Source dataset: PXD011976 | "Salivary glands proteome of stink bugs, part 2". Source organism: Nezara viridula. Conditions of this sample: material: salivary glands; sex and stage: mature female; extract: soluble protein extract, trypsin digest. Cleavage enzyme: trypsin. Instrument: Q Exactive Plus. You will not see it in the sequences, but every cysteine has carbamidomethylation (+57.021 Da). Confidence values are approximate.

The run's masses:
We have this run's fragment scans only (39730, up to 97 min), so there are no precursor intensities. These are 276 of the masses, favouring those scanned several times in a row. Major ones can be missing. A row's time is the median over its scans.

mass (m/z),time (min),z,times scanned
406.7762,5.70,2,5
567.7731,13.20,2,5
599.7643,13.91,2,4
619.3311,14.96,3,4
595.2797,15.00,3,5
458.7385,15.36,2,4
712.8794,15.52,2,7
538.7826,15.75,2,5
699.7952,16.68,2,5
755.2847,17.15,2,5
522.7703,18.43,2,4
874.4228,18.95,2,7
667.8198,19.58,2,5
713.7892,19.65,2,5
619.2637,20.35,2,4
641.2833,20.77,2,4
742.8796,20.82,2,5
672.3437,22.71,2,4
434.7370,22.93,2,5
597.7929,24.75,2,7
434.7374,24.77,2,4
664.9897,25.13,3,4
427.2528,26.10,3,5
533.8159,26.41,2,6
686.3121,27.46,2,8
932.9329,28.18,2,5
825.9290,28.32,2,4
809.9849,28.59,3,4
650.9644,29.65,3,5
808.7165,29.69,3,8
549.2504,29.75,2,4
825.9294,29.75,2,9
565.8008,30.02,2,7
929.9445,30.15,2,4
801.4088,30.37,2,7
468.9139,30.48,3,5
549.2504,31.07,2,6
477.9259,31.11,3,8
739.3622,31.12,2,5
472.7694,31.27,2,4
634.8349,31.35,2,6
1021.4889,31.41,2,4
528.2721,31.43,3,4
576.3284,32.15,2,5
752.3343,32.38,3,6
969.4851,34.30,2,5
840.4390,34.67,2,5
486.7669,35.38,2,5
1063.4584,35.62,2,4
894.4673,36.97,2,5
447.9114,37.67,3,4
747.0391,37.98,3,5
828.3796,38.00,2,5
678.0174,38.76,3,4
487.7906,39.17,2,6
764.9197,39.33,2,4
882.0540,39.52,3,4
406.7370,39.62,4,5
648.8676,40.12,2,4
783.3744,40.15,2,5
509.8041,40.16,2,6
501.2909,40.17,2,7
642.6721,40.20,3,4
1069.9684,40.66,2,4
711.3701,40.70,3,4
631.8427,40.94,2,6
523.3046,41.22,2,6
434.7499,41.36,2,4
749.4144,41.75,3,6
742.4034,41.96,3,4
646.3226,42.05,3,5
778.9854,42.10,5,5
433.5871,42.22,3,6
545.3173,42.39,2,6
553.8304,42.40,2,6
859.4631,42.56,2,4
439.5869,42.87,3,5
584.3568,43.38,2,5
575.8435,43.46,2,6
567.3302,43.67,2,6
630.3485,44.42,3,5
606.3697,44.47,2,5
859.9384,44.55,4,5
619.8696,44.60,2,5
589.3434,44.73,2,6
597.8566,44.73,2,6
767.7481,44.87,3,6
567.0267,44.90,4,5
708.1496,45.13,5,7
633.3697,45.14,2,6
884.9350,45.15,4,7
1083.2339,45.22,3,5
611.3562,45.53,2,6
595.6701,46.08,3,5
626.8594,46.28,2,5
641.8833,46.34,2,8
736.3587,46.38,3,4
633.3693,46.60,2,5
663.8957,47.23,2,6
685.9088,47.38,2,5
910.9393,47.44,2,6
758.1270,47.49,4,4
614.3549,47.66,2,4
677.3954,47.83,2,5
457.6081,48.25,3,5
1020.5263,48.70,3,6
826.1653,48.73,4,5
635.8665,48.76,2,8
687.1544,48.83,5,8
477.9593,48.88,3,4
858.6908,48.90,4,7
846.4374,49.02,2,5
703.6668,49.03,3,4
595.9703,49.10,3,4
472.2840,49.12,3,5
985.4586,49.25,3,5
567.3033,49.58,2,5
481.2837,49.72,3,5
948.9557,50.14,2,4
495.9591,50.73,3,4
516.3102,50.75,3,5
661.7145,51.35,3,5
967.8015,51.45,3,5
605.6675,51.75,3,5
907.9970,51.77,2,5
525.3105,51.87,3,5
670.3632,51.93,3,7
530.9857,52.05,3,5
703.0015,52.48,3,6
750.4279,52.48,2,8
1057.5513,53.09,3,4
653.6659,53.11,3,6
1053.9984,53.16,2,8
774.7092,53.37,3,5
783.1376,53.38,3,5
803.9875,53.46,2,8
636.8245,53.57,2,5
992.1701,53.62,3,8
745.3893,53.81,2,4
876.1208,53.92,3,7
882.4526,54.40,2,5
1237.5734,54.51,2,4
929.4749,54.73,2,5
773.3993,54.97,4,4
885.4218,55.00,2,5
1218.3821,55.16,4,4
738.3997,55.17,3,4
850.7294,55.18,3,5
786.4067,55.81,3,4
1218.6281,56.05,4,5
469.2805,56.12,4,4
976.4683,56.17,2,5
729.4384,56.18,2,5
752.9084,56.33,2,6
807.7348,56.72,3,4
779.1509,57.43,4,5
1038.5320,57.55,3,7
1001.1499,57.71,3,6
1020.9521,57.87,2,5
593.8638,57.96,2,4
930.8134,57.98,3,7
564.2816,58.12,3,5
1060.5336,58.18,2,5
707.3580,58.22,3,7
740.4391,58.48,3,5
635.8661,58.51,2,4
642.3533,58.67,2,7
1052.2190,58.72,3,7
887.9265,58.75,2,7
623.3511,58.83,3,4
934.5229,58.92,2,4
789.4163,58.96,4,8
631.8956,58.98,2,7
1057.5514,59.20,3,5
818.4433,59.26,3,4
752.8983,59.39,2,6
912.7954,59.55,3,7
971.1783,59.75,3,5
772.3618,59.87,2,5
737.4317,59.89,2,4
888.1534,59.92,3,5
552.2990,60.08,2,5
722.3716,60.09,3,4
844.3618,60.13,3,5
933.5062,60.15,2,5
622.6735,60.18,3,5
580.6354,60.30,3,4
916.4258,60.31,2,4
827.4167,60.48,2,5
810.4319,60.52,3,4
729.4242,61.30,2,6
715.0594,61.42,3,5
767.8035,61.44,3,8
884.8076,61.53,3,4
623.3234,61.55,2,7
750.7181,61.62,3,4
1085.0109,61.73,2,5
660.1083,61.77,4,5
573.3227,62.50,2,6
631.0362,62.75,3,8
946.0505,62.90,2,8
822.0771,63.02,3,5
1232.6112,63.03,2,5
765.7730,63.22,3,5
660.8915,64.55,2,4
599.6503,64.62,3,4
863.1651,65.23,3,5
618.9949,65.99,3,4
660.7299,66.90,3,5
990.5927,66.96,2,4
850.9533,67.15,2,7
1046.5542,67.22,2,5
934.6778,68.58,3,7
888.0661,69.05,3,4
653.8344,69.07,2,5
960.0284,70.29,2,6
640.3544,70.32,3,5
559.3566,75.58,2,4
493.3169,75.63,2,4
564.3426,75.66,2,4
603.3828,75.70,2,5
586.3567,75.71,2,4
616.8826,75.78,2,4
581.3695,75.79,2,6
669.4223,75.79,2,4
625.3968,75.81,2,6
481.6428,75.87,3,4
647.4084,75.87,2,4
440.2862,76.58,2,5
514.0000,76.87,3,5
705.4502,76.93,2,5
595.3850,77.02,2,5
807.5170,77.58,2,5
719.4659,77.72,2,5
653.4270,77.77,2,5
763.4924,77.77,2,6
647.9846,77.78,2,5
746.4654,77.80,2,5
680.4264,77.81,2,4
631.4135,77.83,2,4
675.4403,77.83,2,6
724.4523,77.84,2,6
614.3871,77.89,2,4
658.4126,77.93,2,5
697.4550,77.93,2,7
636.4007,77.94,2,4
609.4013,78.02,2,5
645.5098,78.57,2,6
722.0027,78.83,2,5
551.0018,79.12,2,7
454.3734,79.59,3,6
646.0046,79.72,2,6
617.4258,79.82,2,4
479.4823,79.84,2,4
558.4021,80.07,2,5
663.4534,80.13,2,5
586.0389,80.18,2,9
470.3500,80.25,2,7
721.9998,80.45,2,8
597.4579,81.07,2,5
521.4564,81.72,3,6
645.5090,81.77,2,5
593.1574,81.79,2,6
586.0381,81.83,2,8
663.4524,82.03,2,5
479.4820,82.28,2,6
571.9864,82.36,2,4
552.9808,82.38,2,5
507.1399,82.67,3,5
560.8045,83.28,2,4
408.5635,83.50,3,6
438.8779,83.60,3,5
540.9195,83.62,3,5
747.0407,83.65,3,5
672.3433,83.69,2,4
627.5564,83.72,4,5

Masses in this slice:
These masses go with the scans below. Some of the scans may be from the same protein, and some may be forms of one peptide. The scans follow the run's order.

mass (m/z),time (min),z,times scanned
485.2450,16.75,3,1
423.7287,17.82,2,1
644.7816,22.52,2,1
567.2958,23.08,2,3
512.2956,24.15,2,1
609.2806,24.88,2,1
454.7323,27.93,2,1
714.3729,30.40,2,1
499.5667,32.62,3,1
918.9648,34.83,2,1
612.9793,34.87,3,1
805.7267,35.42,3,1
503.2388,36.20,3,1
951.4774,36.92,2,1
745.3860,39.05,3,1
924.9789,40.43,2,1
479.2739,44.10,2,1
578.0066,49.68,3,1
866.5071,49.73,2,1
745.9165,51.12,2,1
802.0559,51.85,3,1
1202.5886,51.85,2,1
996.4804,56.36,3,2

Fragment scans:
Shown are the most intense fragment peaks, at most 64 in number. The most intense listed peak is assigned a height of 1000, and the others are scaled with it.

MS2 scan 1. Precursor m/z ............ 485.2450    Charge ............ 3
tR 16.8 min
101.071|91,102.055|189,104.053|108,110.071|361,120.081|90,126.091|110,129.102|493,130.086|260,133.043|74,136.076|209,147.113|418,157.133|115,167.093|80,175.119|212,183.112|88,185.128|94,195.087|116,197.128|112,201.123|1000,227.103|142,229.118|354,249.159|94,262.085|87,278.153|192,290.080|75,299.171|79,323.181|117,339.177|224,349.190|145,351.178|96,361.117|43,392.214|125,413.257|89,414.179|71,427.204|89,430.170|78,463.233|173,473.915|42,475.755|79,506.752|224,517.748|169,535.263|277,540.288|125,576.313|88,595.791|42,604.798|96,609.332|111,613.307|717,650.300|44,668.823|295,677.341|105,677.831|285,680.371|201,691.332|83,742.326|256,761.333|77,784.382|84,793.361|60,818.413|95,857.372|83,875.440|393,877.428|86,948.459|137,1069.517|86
Top candidate: VEGVGHGNQINAMK
Certainty: very high
From: Actin-interacting protein 1 (NEZAVI_LOCUS8595, A0A9P0MNC7)
Fragment matches: y1+ = 147.113, y2+ = 278.153, y3+ = 349.190, y4+ = 463.233, y5+ = 576.313, y7+ = 818.413, y8+ = 875.440, y9++ = 506.752, y10+ = 1069.517, y10++ = 535.263, y12++ = 613.307, y13++ = 677.831, b2+ = 229.118, y1-H2O+ = 129.102, y1-NH3+ = 130.086, y12-NH3++ = 604.798, y13-H2O++ = 668.823, a2+ = 201.123, int GH-CO = 167.093, int GH = 195.087, int INA = 299.171, int GVGH = 351.178, imm. Q = 101.071, imm. E = 102.055, imm. M = 104.053, imm. H = 110.071

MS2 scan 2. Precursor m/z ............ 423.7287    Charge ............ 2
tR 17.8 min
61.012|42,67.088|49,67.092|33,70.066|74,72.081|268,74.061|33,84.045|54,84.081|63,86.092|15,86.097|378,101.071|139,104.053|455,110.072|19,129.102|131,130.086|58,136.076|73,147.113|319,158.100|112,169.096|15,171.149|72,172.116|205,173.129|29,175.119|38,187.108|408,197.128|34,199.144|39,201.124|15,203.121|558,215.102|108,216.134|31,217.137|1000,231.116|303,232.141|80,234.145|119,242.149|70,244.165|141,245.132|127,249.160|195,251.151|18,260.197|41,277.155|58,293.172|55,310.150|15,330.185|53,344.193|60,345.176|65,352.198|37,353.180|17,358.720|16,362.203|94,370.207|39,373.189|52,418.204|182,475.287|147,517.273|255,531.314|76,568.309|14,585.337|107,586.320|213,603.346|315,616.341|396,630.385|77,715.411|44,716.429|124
Top candidate: MVVVGEGR
Certainty: very high
From: Actin-interacting protein 1 (NEZAVI_LOCUS8595, A0A9P0MNC7)
Fragment matches: y1+ = 175.119, y2+ = 232.141, y4+ = 418.204, y5+ = 517.273, y6+ = 616.341, y7+ = 715.411, b2+ = 231.116, b3+ = 330.185, a2+ = 203.121, imm. V = 72.081, imm. E-H2O = 84.045, imm. M = 104.053

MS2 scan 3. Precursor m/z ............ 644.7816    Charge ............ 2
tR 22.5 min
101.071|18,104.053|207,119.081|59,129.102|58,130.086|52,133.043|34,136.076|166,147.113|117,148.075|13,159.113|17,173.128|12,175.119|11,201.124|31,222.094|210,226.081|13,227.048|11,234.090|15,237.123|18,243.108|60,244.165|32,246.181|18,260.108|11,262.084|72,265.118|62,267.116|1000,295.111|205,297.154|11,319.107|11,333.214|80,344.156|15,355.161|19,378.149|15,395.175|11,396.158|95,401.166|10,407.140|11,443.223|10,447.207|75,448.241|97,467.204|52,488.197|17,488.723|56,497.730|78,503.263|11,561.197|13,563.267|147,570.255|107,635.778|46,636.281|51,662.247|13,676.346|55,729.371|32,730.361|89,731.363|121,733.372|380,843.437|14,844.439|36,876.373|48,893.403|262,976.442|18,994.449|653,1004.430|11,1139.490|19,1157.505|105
Top candidate: MYTCGIDDSVK
Certainty: very high
From: Actin-interacting protein 1 (NEZAVI_LOCUS8595, A0A9P0MNC7)
Fragment matches: y1+ = 147.113, y2+ = 246.181, y3+ = 333.214, y4+ = 448.241, y5+ = 563.267, y6+ = 676.346, y7+ = 733.372, y8+ = 893.403, y8++ = 447.207, y9+ = 994.449, y9++ = 497.730, y10+ = 1157.505, b2+ = 295.111, b3+ = 396.158, y1-H2O+ = 129.102, y1-NH3+ = 130.086, y8-NH3+ = 876.373, y9-H2O+ = 976.442, y9-H2O++ = 488.723, y10-H2O++ = 570.255, b3-H2O+ = 378.149, a2+ = 267.116, precursor-H2O++ = 635.778, int TC-CO = 234.090, int YT-CO = 237.123, int TC = 262.084, int YT = 265.118, int TCG = 319.107, int GIDD = 401.166, imm. M = 104.053, imm. C(cam) = 133.043, imm. Y = 136.076, precursor-H2O++ M+1 = 636.281

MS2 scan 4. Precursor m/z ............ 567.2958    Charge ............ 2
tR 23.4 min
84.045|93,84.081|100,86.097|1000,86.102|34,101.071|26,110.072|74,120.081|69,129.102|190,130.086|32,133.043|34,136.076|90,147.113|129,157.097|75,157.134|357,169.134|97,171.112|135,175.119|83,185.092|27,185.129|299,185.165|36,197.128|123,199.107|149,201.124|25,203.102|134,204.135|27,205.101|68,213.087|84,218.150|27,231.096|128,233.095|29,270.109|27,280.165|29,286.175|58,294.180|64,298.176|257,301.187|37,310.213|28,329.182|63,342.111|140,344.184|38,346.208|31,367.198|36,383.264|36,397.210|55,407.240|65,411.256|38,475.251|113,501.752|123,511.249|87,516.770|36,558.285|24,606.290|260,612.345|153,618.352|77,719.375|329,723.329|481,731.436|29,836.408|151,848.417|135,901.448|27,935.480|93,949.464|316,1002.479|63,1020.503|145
Top candidate: IATELMEQAK
Certainty: very high
From: Ras-related protein Rab-30 (NEZAVI_LOCUS4085, A0A9P0EB37)
Fragment matches: y1+ = 147.113, y2+ = 218.150, y3+ = 346.208, y4+ = 475.251, y5+ = 606.290, y6+ = 719.375, y7+ = 848.417, y8+ = 949.464, y9+ = 1020.503, b2+ = 185.129, b3+ = 286.175, y1-H2O+ = 129.102, y1-NH3+ = 130.086, y2-NH3+ = 201.124, y3-NH3+ = 329.182, y9-H2O++ = 501.752, b4-H2O+ = 397.210, a2+ = 157.134, int TE-CO = 203.102, int TE-H2O = 213.087, int TE = 231.096, int TEL = 344.184, imm. E-H2O = 84.045, imm. K-NH3 = 84.081, imm. L/I = 86.097, imm. Q = 101.071

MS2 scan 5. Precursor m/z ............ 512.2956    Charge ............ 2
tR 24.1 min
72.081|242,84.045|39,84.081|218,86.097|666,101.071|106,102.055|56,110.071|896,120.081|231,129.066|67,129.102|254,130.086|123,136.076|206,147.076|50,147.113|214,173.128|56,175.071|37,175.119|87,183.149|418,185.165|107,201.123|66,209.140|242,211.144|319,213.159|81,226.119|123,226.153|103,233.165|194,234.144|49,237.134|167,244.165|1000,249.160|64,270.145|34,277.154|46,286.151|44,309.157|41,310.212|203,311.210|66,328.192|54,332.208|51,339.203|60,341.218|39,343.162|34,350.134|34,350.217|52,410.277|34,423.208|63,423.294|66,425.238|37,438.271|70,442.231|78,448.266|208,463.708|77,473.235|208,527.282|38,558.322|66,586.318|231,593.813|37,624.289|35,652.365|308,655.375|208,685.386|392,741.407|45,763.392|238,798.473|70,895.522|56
Top candidate: GAPIVLGGDPK
Certainty: very high
From: Actin-interacting protein 1 (NEZAVI_LOCUS8595, A0A9P0MNC7)
Fragment matches: y1+ = 147.113, y2+ = 244.165, y5+ = 473.235, y6+ = 586.318, y7+ = 685.386, y8+ = 798.473, y9+ = 895.522, y9++ = 448.266, b2+ = 129.066, b3+ = 226.119, b4+ = 339.203, b5+ = 438.271, y1-H2O+ = 129.102, y1-NH3+ = 130.086, y2-H2O+ = 226.153, a2+ = 101.071, a4+ = 311.210, a5+ = 410.277, int PIV = 310.212, int LGGD = 343.162, int PIVL = 423.294, imm. V = 72.081, imm. K-NH3 = 84.081, imm. L/I = 86.097

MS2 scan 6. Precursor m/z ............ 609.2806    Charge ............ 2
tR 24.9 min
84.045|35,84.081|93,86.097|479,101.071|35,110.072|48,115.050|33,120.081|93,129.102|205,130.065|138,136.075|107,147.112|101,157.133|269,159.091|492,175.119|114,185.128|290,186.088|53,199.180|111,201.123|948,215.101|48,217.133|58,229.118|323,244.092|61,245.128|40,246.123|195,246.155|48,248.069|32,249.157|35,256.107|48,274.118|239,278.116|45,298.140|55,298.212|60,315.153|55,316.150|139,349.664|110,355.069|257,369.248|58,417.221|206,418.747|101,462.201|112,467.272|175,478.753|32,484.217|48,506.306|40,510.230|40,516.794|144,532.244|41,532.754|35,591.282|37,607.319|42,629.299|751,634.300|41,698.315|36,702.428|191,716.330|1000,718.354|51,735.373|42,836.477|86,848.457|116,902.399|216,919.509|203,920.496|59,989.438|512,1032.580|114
Top candidate: DISWSPDNQR
Certainty: very high
From: Actin-interacting protein 1 (NEZAVI_LOCUS8595, A0A9P0MNC7)
Fragment matches: y1+ = 175.119, y3+ = 417.221, y4+ = 532.244, y5+ = 629.299, y5++ = 315.153, y6+ = 716.330, y7+ = 902.399, y8+ = 989.438, b2+ = 229.118, b3+ = 316.150, y6-H2O+ = 698.315, y6-H2O++ = 349.664, b3-H2O+ = 298.140, b4-H2O+ = 484.217, a2+ = 201.123, int SW-CO = 246.123, int SW-H2O = 256.107, int SW = 274.118, imm. Q-NH3 = 84.045, imm. L/I = 86.097, imm. Q = 101.071, imm. W = 159.091

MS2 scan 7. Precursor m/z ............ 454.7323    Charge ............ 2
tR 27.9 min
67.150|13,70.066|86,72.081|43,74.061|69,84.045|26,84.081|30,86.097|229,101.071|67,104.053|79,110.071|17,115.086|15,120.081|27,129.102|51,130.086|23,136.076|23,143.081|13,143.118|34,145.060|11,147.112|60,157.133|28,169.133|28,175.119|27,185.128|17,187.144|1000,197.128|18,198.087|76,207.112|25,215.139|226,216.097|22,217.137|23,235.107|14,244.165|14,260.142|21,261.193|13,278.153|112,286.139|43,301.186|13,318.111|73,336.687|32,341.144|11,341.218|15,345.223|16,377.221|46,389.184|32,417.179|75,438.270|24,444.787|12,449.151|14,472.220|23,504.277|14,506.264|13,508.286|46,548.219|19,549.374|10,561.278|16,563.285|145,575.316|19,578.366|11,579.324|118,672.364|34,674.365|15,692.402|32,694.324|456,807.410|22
Top candidate: TLMGEVMK
Certainty: very high
From: Uncharacterized protein (NEZAVI_LOCUS10211, A0A9P0MQM7)
Fragment matches: y1+ = 147.112, y2+ = 278.153, y3+ = 377.221, y4+ = 506.264, y5+ = 563.285, y6+ = 694.324, y7+ = 807.410, b2+ = 215.139, y1-H2O+ = 129.102, y1-NH3+ = 130.086, y2-H2O+ = 260.142, b2-H2O+ = 197.128, a1+ = 74.061, a2+ = 187.144, int GEV = 286.139, int MGE = 318.111, int MGEV = 417.179, imm. V = 72.081, imm. E-H2O = 84.045, imm. K-NH3 = 84.081, imm. L/I = 86.097, imm. M = 104.053

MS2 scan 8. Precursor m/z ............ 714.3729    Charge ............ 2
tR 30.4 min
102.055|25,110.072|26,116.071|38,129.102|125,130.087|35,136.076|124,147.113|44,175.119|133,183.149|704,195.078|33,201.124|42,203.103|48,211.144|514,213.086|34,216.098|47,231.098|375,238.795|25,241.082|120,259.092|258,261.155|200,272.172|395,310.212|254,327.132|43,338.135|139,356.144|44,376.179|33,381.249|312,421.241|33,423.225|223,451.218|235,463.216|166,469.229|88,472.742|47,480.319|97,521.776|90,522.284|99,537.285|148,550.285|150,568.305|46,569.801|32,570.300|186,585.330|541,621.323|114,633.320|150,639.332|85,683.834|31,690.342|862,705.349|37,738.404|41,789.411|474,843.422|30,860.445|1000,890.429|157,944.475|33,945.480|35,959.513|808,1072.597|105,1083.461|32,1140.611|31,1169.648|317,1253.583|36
Top candidate: EEPIVAVGGLSDNK
Certainty: very high
From: Actin-interacting protein 1 (NEZAVI_LOCUS8595, A0A9P0MNC7)
Fragment matches: y1+ = 147.113, y2+ = 261.155, y3+ = 376.179, y4+ = 463.216, y6+ = 633.320, y7+ = 690.342, y8+ = 789.411, y9+ = 860.445, y10+ = 959.513, y11+ = 1072.597, y12+ = 1169.648, y12++ = 585.330, b2+ = 259.092, b3+ = 356.144, b4+ = 469.229, b6+ = 639.332, b7+ = 738.404, y1-H2O+ = 129.102, y1-NH3+ = 130.087, y9-NH3+ = 843.422, b2-H2O+ = 241.082, b3-H2O+ = 338.135, b4-H2O+ = 451.218, b5-H2O+ = 550.285, b6-H2O+ = 621.323, a1+ = 102.055, a2+ = 231.098, int PI-CO = 183.149, int LS = 201.124, int PI = 211.144, int PIV = 310.212, int PIVA = 381.249, int PIVAV = 480.319

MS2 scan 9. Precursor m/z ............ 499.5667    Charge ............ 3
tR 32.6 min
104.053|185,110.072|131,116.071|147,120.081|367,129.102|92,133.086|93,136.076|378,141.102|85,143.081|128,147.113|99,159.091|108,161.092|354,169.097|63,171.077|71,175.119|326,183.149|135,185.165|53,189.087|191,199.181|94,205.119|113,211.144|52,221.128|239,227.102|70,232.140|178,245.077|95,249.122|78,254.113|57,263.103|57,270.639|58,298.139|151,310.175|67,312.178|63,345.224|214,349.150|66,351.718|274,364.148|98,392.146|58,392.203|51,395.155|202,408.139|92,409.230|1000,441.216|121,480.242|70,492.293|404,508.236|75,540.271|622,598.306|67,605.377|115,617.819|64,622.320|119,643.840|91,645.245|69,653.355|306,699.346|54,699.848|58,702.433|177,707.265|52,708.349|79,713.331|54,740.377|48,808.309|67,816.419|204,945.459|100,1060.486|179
Top candidate: TSTFDEYIMPHR
Certainty: very high
From: Exuperantia RNAse H-like domain-containing protein (NEZAVI_LOCUS4535, A0A9P0EBZ6)
Fragment matches: y1+ = 175.119, y2+ = 312.178, y3+ = 409.230, y3++ = 205.119, y4+ = 540.271, y4++ = 270.639, y5+ = 653.355, y6+ = 816.419, y7+ = 945.459, y8+ = 1060.486, b2+ = 189.087, y3-NH3+ = 392.203, b2-H2O+ = 171.077, a2+ = 161.092, int TF-CO = 221.128, int DE = 245.077, int TF = 249.122, int FD = 263.103, int TFD = 364.148, int FDE = 392.146, int DEY = 408.139, imm. M = 104.053, imm. H = 110.072, imm. F = 120.081, imm. Y = 136.076

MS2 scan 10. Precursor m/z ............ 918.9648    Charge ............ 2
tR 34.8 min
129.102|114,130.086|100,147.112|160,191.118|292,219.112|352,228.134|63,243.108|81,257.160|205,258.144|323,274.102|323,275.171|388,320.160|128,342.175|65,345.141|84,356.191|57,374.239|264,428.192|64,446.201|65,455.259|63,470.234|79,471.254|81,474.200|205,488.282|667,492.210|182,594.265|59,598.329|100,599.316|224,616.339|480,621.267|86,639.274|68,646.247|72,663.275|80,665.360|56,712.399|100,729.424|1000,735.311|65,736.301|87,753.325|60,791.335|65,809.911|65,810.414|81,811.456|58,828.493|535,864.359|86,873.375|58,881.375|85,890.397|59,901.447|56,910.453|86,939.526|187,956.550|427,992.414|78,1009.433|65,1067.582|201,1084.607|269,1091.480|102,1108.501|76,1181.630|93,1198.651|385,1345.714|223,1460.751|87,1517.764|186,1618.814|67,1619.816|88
Top candidate: FATGDFNQQVLQNVQK
Certainty: very high
From: Uncharacterized protein (NEZAVI_LOCUS10211, A0A9P0MQM7)
Fragment matches: y1+ = 147.112, y2+ = 275.171, y3+ = 374.239, y4+ = 488.282, y5+ = 616.339, y6+ = 729.424, y7+ = 828.493, y8+ = 956.550, y9+ = 1084.607, y10+ = 1198.651, y11+ = 1345.714, y12+ = 1460.751, y13+ = 1517.764, y14+ = 1618.814, y14++ = 809.911, b2+ = 219.112, b3+ = 320.160, b5+ = 492.210, b6+ = 639.274, b7+ = 753.325, b8+ = 881.375, b9+ = 1009.433, b10+ = 1108.501, y1-H2O+ = 129.102, y1-NH3+ = 130.086, y2-H2O+ = 257.160, y2-NH3+ = 258.144, y4-NH3+ = 471.254, y5-NH3+ = 599.316, y6-NH3+ = 712.399, y8-NH3+ = 939.526, y9-NH3+ = 1067.582, y10-NH3+ = 1181.630, b5-H2O+ = 474.200, b6-H2O+ = 621.267, b7-H2O+ = 735.311, b9-NH3+ = 992.414, b10-NH3+ = 1091.480, a2+ = 191.118, precursor-NH3++ = 910.453, int QV = 228.134, int NQ = 243.108, int TGD = 274.102, int QNV = 342.175, int ATGD = 345.141, int QQV = 356.191, int VLQN = 455.259, int NQQV = 470.234, y14++ M+1 = 810.414, y14+ M+1 = 1619.816

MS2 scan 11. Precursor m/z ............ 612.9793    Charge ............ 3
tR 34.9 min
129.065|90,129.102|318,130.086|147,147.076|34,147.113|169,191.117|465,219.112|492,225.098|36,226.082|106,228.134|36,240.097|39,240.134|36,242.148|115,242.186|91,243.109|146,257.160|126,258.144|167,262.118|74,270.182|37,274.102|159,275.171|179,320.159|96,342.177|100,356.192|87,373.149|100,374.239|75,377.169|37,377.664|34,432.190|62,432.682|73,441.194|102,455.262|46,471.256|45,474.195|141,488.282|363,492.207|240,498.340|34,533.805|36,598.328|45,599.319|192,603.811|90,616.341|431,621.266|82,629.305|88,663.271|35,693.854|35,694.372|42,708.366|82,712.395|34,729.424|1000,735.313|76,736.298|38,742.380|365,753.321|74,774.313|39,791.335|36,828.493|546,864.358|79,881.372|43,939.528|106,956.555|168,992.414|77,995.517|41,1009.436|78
Same neutral mass as scan 10, at another charge and at about the same time. Shared peaks include that scan's y1+, y2+, y3+, y4+, y5+, y6+, y7+ and y8+.
Top candidate: FATGDFNQQVLQNVQK
Certainty: very high
From: Uncharacterized protein (NEZAVI_LOCUS10211, A0A9P0MQM7)
Fragment matches: y1+ = 147.113, y2+ = 275.171, y3+ = 374.239, y4+ = 488.282, y5+ = 616.341, y6+ = 729.424, y7+ = 828.493, y8+ = 956.555, b2+ = 219.112, b3+ = 320.159, b5+ = 492.207, b7+ = 753.321, b8+ = 881.372, b9+ = 1009.436, y1-H2O+ = 129.102, y1-NH3+ = 130.086, y2-H2O+ = 257.160, y2-NH3+ = 258.144, y4-NH3+ = 471.256, y5-NH3+ = 599.319, y6-NH3+ = 712.395, y8-NH3+ = 939.528, b5-H2O+ = 474.195, b6-H2O+ = 621.266, b7-H2O+ = 735.313, b7-NH3+ = 736.298, b8-NH3+ = 864.358, b9-NH3+ = 992.414, a2+ = 191.117, int QV = 228.134, int LQ = 242.148, int NQ = 243.109, int FN = 262.118, int TGD = 274.102, int QNV = 342.177, int QQV = 356.192, int VLQN = 455.262

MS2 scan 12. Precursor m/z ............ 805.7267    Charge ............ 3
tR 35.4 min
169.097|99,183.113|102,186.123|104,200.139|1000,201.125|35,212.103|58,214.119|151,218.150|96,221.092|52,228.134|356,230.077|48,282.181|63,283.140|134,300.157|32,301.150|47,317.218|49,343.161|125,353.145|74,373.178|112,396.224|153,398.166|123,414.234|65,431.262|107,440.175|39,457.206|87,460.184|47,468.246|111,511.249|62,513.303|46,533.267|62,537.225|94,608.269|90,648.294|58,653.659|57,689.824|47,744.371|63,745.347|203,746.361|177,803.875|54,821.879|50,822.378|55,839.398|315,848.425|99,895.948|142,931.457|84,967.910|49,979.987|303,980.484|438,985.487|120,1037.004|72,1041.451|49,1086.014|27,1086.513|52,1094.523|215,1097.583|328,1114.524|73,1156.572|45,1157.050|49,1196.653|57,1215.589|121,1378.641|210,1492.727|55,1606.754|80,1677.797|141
Top candidate: NIDNPAIADIYTEHSCAVNVAK
Certainty: very high
From: Actin-interacting protein 1 (NEZAVI_LOCUS8595, A0A9P0MNC7)
Fragment matches: y2+ = 218.150, y3+ = 317.218, y4+ = 431.262, y8+ = 848.425, y9+ = 985.487, y10+ = 1114.524, y11+ = 1215.589, y12+ = 1378.641, y12++ = 689.824, y13++ = 746.361, y14+ = 1606.754, y14++ = 803.875, y15+ = 1677.797, y15++ = 839.398, y16++ = 895.948, y17++ = 931.457, y18++ = 979.987, y19++ = 1037.004, y20++ = 1094.523, b2+ = 228.134, b3+ = 343.161, b4+ = 457.206, y2-NH3+ = 201.125, y4-NH3+ = 414.234, y5-NH3+ = 513.303, y7-NH3+ = 744.371, y20-NH3++ = 1086.014, b4-NH3+ = 440.175, b5-NH3+ = 537.225, b6-NH3+ = 608.269, a2+ = 200.139, int PA = 169.097, int VN-CO = 186.123, int NP = 212.103, int VN = 214.119, int DN = 230.077, int PAI = 282.181, int NPA = 283.140, int IAD = 300.157, int NPAI = 396.224, int DNPA = 398.166, int PAIAD = 468.246, y18++ M+1 = 980.484, y20-NH3++ M+1 = 1086.513

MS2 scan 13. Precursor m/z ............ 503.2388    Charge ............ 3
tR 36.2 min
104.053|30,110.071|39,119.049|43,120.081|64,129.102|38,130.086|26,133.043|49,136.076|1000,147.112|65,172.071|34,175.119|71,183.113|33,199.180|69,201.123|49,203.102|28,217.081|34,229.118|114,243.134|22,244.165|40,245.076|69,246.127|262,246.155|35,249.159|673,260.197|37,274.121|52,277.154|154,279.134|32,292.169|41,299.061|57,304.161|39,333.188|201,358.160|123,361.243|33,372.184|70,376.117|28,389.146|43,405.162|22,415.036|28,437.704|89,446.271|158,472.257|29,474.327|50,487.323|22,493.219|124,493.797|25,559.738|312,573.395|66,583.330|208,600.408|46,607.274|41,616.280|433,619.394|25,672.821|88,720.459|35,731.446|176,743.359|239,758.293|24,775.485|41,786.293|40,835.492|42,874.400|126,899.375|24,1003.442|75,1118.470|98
Top candidate: YLLDEMCHLSAR
Certainty: very high
From: Exuperantia RNAse H-like domain-containing protein (NEZAVI_LOCUS4535, A0A9P0EBZ6)
Fragment matches: y1+ = 175.119, y2+ = 246.155, y3+ = 333.188, y4+ = 446.271, y5+ = 583.330, y5++ = 292.169, y6+ = 743.359, y6++ = 372.184, y7+ = 874.400, y7++ = 437.704, y8+ = 1003.442, y9+ = 1118.470, y9++ = 559.738, y10++ = 616.280, y11++ = 672.821, b2+ = 277.154, y8-H2O++ = 493.219, y10-H2O++ = 607.274, a2+ = 249.159, int LS-H2O = 183.113, int LS = 201.123, int DE-CO = 217.081, int LD = 229.118, int DE = 245.076, int LDE = 358.160, int DEM = 376.117, imm. M = 104.053, imm. H = 110.071, imm. C(cam) = 133.043, imm. Y = 136.076

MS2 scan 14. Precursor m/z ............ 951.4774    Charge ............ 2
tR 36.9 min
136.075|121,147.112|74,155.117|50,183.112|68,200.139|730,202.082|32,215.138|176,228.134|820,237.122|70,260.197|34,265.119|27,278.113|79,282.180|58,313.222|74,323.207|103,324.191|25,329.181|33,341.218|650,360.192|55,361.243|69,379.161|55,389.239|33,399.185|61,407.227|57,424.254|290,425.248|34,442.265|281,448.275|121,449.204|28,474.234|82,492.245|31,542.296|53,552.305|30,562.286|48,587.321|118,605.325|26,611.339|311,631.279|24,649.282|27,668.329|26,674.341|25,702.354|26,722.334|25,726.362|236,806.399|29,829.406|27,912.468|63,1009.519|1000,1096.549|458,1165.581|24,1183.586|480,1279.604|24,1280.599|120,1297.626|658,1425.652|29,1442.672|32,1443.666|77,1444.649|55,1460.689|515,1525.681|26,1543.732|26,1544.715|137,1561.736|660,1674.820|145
Top candidate: NLLTYNSSPSVDYSTLK
Certainty: very high
From: Exuperantia RNAse H-like domain-containing protein (NEZAVI_LOCUS4535, A0A9P0EBZ6)
Fragment matches: y1+ = 147.112, y2+ = 260.197, y3+ = 361.243, y4+ = 448.275, y5+ = 611.339, y6+ = 726.362, y8+ = 912.468, y9+ = 1009.519, y10+ = 1096.549, y11+ = 1183.586, y12+ = 1297.626, y13+ = 1460.689, y14+ = 1561.736, y15+ = 1674.820, b2+ = 228.134, b3+ = 341.218, b4+ = 442.265, b5+ = 605.325, b7+ = 806.399, y11-H2O+ = 1165.581, y12-H2O+ = 1279.604, y12-NH3+ = 1280.599, y13-H2O+ = 1442.672, y13-NH3+ = 1443.666, y13-NH3++ = 722.334, y14-H2O+ = 1543.732, y14-NH3+ = 1544.715, y15-NH3++ = 829.406, b3-H2O+ = 323.207, b3-NH3+ = 324.191, b4-H2O+ = 424.254, b5-H2O+ = 587.321, a2+ = 200.139, a3+ = 313.222, int NS = 202.082, int LT = 215.138, int TY-CO = 237.122, int TY = 265.119, int YN = 278.113, int TYN = 379.161, int PSVD = 399.185, int LTYN = 492.245, int PSVDYS = 649.282, imm. Y = 136.075

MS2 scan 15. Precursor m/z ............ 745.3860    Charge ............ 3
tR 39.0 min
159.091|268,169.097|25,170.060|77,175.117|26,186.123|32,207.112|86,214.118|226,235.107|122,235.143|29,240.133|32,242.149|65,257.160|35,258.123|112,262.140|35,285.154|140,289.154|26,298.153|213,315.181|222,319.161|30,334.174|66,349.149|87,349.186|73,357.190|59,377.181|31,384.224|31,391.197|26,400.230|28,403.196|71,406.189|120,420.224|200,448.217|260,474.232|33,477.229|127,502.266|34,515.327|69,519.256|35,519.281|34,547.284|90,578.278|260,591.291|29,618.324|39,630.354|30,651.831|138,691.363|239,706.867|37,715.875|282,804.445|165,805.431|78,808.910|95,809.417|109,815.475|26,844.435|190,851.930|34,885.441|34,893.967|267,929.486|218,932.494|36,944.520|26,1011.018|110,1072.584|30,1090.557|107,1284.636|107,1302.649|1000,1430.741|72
Top candidate: GGVYAVAWKPDGTQLLTASGDK
Certainty: very high
From: Actin-interacting protein 1 (NEZAVI_LOCUS8595, A0A9P0MNC7)
Fragment matches: y2+ = 262.140, y3+ = 319.161, y4+ = 406.189, y5+ = 477.229, y6+ = 578.278, y7+ = 691.363, y8+ = 804.445, y11+ = 1090.557, y14+ = 1430.741, y14++ = 715.875, y15++ = 808.910, y16++ = 844.435, y17++ = 893.967, y18++ = 929.486, y19++ = 1011.018, b3+ = 214.118, b4+ = 377.181, b5+ = 448.217, b6+ = 547.284, b7+ = 618.324, b9+ = 932.494, b13+ = 1302.649, b13++ = 651.831, y14-H2O++ = 706.867, b13-H2O+ = 1284.636, a3+ = 186.123, a4+ = 349.186, a5+ = 420.224, int YA-CO = 207.112, int YA = 235.107, int QL = 242.149, int AW = 258.123, int WK = 315.181, int VYA = 334.174, int VAW = 357.190, int GVYA = 391.197, imm. W = 159.091, y15++ M+1 = 809.417

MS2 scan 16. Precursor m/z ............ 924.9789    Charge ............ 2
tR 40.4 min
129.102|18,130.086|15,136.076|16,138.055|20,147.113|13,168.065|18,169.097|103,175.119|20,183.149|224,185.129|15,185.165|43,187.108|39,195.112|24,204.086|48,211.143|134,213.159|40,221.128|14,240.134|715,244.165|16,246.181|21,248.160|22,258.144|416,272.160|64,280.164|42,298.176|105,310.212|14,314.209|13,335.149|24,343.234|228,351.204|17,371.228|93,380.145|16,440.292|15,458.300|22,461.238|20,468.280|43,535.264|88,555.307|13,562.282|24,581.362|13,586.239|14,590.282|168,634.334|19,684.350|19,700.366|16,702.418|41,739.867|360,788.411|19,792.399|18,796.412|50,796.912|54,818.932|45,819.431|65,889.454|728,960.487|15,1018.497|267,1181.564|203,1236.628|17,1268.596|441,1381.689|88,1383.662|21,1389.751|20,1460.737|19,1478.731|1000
Top candidate: VSALPISYEPSAVSICR
Certainty: very high
From: Actin-interacting protein 1 (NEZAVI_LOCUS8595, A0A9P0MNC7)
Fragment matches: y1+ = 175.119, y2+ = 335.149, y4+ = 535.264, y5+ = 634.334, y7+ = 792.399, y8+ = 889.454, y9+ = 1018.497, y10+ = 1181.564, y11+ = 1268.596, y12+ = 1381.689, y13+ = 1478.731, y13++ = 739.867, y14++ = 796.412, b2+ = 187.108, b3+ = 258.144, b4+ = 371.228, b5+ = 468.280, b6+ = 581.362, b2-H2O+ = 169.097, b3-H2O+ = 240.134, a4+ = 343.234, int LP-CO = 183.149, int AL = 185.129, int LP = 211.143, int SAL = 272.160, int PIS-H2O = 280.164, int PIS = 298.176, int SYE = 380.145, int PISY = 461.238, int PISYE = 590.282, imm. Y = 136.076, y14++ M+1 = 796.912

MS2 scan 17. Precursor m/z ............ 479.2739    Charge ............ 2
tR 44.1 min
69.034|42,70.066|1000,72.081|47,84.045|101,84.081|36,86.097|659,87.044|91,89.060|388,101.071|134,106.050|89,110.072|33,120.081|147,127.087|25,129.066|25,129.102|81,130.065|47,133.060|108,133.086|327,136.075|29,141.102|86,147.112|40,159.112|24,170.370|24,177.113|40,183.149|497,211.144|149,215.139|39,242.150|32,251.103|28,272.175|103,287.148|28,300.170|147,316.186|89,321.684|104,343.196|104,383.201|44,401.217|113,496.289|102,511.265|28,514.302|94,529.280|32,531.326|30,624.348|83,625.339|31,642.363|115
Top candidate: IWTIQPIS
Certainty: high
From: Actin-interacting protein 1 (NEZAVI_LOCUS8595, A0A9P0MNC7)
Fragment matches: y1+ = 106.050, y3+ = 316.186, b2+ = 300.170, b3+ = 401.217, b4+ = 514.302, b5+ = 642.363, b3-H2O+ = 383.201, b4-H2O+ = 496.289, b5-H2O+ = 624.348, b5-NH3+ = 625.339, a2+ = 272.175, int PI-CO = 183.149, int PI = 211.144, int TI = 215.139, int IQ = 242.150, int TIQ = 343.196, int WTIQ = 529.280, imm. P = 70.066, imm. Q-NH3 = 84.045, imm. L/I = 86.097, imm. Q = 101.071

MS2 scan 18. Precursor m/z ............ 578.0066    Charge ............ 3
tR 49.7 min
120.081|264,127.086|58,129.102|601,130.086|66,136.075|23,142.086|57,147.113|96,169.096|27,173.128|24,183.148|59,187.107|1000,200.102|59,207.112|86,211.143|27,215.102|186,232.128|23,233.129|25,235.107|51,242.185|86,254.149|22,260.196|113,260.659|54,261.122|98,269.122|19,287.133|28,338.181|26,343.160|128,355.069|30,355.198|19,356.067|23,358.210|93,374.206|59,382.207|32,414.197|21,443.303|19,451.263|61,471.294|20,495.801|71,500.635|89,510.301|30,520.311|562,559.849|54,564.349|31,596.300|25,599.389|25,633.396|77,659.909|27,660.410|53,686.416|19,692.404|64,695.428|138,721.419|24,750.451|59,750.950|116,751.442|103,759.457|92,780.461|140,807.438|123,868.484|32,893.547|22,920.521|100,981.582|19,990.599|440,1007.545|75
Top candidate: DVQASLKPIFIPYLK
Certainty: very high
From: Exuperantia RNAse H-like domain-containing protein (NEZAVI_LOCUS4535, A0A9P0EBZ6)
Fragment matches: y1+ = 147.113, y2+ = 260.196, y4+ = 520.311, y4++ = 260.659, y5+ = 633.396, y6+ = 780.461, y7+ = 893.547, y8+ = 990.599, y8++ = 495.801, y9++ = 559.849, y11++ = 659.909, y12++ = 695.428, y13++ = 759.457, b2+ = 215.102, b3+ = 343.160, b4+ = 414.197, y1-H2O+ = 129.102, y1-NH3+ = 130.086, y2-H2O+ = 242.185, y12-H2O++ = 686.416, y13-H2O++ = 750.451, y13-NH3++ = 750.950, b6-H2O+ = 596.300, a2+ = 187.107, int PI-CO = 183.148, int QA = 200.102, int PI = 211.143, int PY-CO = 233.129, int PY = 261.122, int QAS-H2O = 269.122, int QAS = 287.133, int PIF = 358.210, int IPY = 374.206, int PIFI = 471.294, imm. F = 120.081, imm. Y = 136.075

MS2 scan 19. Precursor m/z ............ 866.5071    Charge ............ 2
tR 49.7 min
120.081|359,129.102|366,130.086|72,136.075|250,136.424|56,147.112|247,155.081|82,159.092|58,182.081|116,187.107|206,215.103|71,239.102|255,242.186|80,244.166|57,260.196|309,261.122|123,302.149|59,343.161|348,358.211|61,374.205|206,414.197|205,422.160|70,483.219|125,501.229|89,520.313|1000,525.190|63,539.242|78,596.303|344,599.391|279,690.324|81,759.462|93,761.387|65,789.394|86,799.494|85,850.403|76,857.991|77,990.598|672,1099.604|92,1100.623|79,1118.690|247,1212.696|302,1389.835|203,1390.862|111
The same neutral mass as scan 18, at another charge and at about the same time. The peaks in common include that scan's b2+, b3+, b4+, y1+, y2+, y4+, y8+ and y13++.
Top candidate: DVQASLKPIFIPYLK
Certainty: very high
From: Exuperantia RNAse H-like domain-containing protein (NEZAVI_LOCUS4535, A0A9P0EBZ6)
Fragment matches: y1+ = 147.112, y2+ = 260.196, y4+ = 520.313, y8+ = 990.598, y9+ = 1118.690, y12+ = 1389.835, y13++ = 759.462, b2+ = 215.103, b3+ = 343.161, b4+ = 414.197, b5+ = 501.229, b10+ = 1099.604, b11+ = 1212.696, y1-H2O+ = 129.102, y1-NH3+ = 130.086, y2-H2O+ = 242.186, b5-H2O+ = 483.219, b6-H2O+ = 596.303, a2+ = 187.107, precursor-NH3++ = 857.991, int PY = 261.122, int PIF = 358.211, int IPY = 374.205, imm. F = 120.081, imm. Y = 136.075

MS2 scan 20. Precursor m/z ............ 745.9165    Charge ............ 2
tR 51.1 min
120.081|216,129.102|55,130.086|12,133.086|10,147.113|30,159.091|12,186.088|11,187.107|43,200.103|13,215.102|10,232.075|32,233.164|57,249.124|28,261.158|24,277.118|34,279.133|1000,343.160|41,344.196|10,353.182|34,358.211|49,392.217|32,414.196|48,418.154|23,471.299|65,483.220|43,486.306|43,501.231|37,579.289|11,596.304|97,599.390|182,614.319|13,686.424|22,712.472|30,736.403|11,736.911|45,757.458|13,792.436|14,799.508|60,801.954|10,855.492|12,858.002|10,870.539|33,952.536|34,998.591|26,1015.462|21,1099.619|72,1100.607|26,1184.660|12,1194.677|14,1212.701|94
Against scan 18, the neutral mass is about 241.18 Da lighter. Recurring here: scan 18's b2+, b3+ and b4+. Moved by the same mass: that scan's y4+ to 279.133 (y2+ here), y5+ to 392.217 (y3+ here).
Top candidate: DVQASLKPIFIPY
Certainty: very high
From: Exuperantia RNAse H-like domain-containing protein (NEZAVI_LOCUS4535, A0A9P0EBZ6)
Fragment matches: y2+ = 279.133, y3+ = 392.217, b2+ = 215.102, b3+ = 343.160, b4+ = 414.196, b5+ = 501.231, b6+ = 614.319, b9+ = 952.536, b10+ = 1099.619, b11+ = 1212.701, b5-H2O+ = 483.220, b6-H2O+ = 596.304, b11-H2O+ = 1194.677, a2+ = 187.107, precursor-H2O++ = 736.911, int QA = 200.103, int IF-CO = 233.164, int IF = 261.158, int PIF = 358.211, int PIFI = 471.299, int KPIF = 486.306, imm. F = 120.081

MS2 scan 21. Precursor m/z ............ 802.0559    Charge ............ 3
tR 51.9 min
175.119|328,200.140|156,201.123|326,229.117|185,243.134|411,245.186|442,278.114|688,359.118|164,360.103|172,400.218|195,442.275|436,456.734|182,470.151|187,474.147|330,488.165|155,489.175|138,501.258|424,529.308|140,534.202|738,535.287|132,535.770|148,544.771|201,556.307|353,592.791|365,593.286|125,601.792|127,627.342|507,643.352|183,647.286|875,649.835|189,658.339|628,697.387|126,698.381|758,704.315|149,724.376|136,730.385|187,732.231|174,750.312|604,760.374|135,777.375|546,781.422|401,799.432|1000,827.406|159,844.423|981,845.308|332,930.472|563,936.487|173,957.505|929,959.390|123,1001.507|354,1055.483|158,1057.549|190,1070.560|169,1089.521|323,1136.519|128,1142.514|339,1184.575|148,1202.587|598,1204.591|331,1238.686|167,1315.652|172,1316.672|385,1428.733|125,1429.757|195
Top candidate: KAVDAAAATMASNILEENDEDLL
Certainty: very high
From: Uncharacterized protein (NEZAVI_LOCUS10211, A0A9P0MQM7)
Fragment matches: y2+ = 245.186, b2+ = 200.140, b6+ = 556.307, b7+ = 627.342, b8+ = 698.381, b9+ = 799.432, b9++ = 400.218, b10+ = 930.472, b11+ = 1001.507, b11++ = 501.258, b12++ = 544.771, b13+ = 1202.587, b13++ = 601.792, b14+ = 1315.652, b14++ = 658.339, b15+ = 1428.733, y8-NH3+ = 959.390, b9-H2O+ = 781.422, b10-H2O++ = 456.734, b12-H2O++ = 535.770, b13-H2O+ = 1184.575, b13-H2O++ = 592.791, b13-NH3++ = 593.286, b14-NH3++ = 649.835, int END = 359.118, int DED = 360.103, int NDED = 474.147, int EEND = 488.165

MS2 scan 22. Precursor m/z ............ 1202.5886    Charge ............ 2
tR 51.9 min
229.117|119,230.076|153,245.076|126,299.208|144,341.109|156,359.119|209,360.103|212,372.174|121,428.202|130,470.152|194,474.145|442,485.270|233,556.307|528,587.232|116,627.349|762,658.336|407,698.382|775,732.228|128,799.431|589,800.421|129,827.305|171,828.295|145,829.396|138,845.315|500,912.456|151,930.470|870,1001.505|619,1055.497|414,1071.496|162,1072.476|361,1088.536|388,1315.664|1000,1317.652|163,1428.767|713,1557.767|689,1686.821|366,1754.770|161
Same neutral mass as scan 21, in a different charge state and at about the same time. The peaks in common include scan 21's b6+, b7+, b8+, b9+, b10+, b11+, b14+ and b14++.
Top candidate: KAVDAAAATMASNILEENDEDLL
Certainty: high
From: Uncharacterized protein (NEZAVI_LOCUS10211, A0A9P0MQM7)
Fragment matches: b3+ = 299.208, b5+ = 485.270, b6+ = 556.307, b7+ = 627.349, b8+ = 698.382, b9+ = 799.431, b10+ = 930.470, b11+ = 1001.505, b12+ = 1088.536, b14+ = 1315.664, b14++ = 658.336, b17+ = 1686.821, y9-NH3+ = 1072.476, b10-H2O+ = 912.456, int DL = 229.117, int ND = 230.076, int DE = 245.076, int END-H2O = 341.109, int END = 359.119, int DED = 360.103, int LEE = 372.174, int NDED = 474.145

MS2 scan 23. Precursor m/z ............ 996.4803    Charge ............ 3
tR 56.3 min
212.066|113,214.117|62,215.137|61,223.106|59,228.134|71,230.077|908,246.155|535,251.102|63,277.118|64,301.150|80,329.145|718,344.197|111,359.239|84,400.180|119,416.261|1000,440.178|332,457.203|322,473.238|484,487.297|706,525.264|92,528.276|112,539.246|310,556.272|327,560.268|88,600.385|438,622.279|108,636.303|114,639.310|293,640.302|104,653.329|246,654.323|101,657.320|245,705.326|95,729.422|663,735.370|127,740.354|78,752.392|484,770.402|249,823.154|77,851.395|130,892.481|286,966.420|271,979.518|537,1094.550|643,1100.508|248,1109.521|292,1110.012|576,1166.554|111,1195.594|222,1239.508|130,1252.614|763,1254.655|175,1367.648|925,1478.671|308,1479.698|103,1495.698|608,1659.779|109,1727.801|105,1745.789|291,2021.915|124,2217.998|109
Top candidate: DNVAGVTLPVFESYQDGTDSYELAGLAR
Certainty: very high
From: Uncharacterized protein (NEZAVI_LOCUS10211, A0A9P0MQM7)
Fragment matches: y2+ = 246.155, y3+ = 359.239, y4+ = 416.261, y5+ = 487.297, y6+ = 600.385, y7+ = 729.422, y8+ = 892.481, y9+ = 979.518, y10+ = 1094.550, y11+ = 1195.594, y12+ = 1252.614, y13+ = 1367.648, y14+ = 1495.698, y16+ = 1745.789, y18+ = 2021.915, y20++ = 1109.521, b2+ = 230.077, b3+ = 329.145, b4+ = 400.180, b5+ = 457.203, b6+ = 556.272, b7+ = 657.320, b8+ = 770.402, y14-NH3+ = 1478.671, y20-H2O++ = 1100.508, b2-H2O+ = 212.066, b5-NH3+ = 440.178, b6-NH3+ = 539.246, b7-H2O+ = 639.310, b8-H2O+ = 752.392, a3+ = 301.150, a6+ = 528.276, int NV = 214.117, int TL = 215.137, int SY-CO = 223.106, int VAG = 228.134, int SY = 251.102, int FE = 277.118, int PVF = 344.197, int PVFE = 473.238, int PVFES = 560.268

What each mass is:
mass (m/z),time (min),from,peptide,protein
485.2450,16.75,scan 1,VEGVGHGNQINAMK,Actin-interacting protein 1 (A0A9P0MNC7)
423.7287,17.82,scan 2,MVVVGEGR,Actin-interacting protein 1 (A0A9P0MNC7)
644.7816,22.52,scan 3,MYTCGIDDSVK,Actin-interacting protein 1 (A0A9P0MNC7)
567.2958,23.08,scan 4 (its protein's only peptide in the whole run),IATELMEQAK,Ras-related protein Rab-30 (A0A9P0EB37) (rests on one peptide)
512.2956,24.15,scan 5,GAPIVLGGDPK,Actin-interacting protein 1 (A0A9P0MNC7)
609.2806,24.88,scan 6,DISWSPDNQR,Actin-interacting protein 1 (A0A9P0MNC7)
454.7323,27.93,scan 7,TLMGEVMK,Uncharacterized protein (A0A9P0MQM7)
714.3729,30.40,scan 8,EEPIVAVGGLSDNK,Actin-interacting protein 1 (A0A9P0MNC7)
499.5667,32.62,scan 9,TSTFDEYIMPHR,Exuperantia RNAse H-like domain-containing protein (A0A9P0EBZ6)
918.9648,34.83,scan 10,FATGDFNQQVLQNVQK,Uncharacterized protein (A0A9P0MQM7)
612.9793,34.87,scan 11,FATGDFNQQVLQNVQK,Uncharacterized protein (A0A9P0MQM7)
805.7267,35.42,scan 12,NIDNPAIADIYTEHSCAVNVAK,Actin-interacting protein 1 (A0A9P0MNC7)
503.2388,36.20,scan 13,YLLDEMCHLSAR,Exuperantia RNAse H-like domain-containing protein (A0A9P0EBZ6)
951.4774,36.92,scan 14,NLLTYNSSPSVDYSTLK,Exuperantia RNAse H-like domain-containing protein (A0A9P0EBZ6)
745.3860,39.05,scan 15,GGVYAVAWKPDGTQLLTASGDK,Actin-interacting protein 1 (A0A9P0MNC7)
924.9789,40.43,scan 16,VSALPISYEPSAVSICR,Actin-interacting protein 1 (A0A9P0MNC7)
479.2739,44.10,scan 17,IWTIQPIS,Actin-interacting protein 1 (A0A9P0MNC7)
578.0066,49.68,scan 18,DVQASLKPIFIPYLK,Exuperantia RNAse H-like domain-containing protein (A0A9P0EBZ6)
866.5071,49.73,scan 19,DVQASLKPIFIPYLK,Exuperantia RNAse H-like domain-containing protein (A0A9P0EBZ6)
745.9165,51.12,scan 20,DVQASLKPIFIPY,Exuperantia RNAse H-like domain-containing protein (A0A9P0EBZ6)
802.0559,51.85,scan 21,KAVDAAAATMASNILEENDEDLL,Uncharacterized protein (A0A9P0MQM7)
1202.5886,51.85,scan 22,KAVDAAAATMASNILEENDEDLL,Uncharacterized protein (A0A9P0MQM7)
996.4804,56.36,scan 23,DNVAGVTLPVFESYQDGTDSYELAGLAR,Uncharacterized protein (A0A9P0MQM7)

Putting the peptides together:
- Scans 1, 2, 3, 5, 6, 8, 12, 15, 16 and 17: 10 peptides of Actin-interacting protein 1 (NEZAVI_LOCUS8595, A0A9P0MNC7). These scans cover residues 18-28, 44-65, 107-124, 234-255, 356-369, 375-385, 432-462 and 595-602 of its 602 residues.
- Scans 7, 10, 11, 21, 22 and 23: 4 peptides of Uncharacterized protein (NEZAVI_LOCUS10211, A0A9P0MQM7). These scans cover residues 56-63, 74-89, 99-126 and 220-242 of its 243 residues.
- Scans 9, 13, 14, 18, 19 and 20: 5 peptides of Exuperantia RNAse H-like domain-containing protein (NEZAVI_LOCUS4535, A0A9P0EBZ6). These scans cover residues 21-32, 35-46, 226-240 and 253-269 of its 331 residues.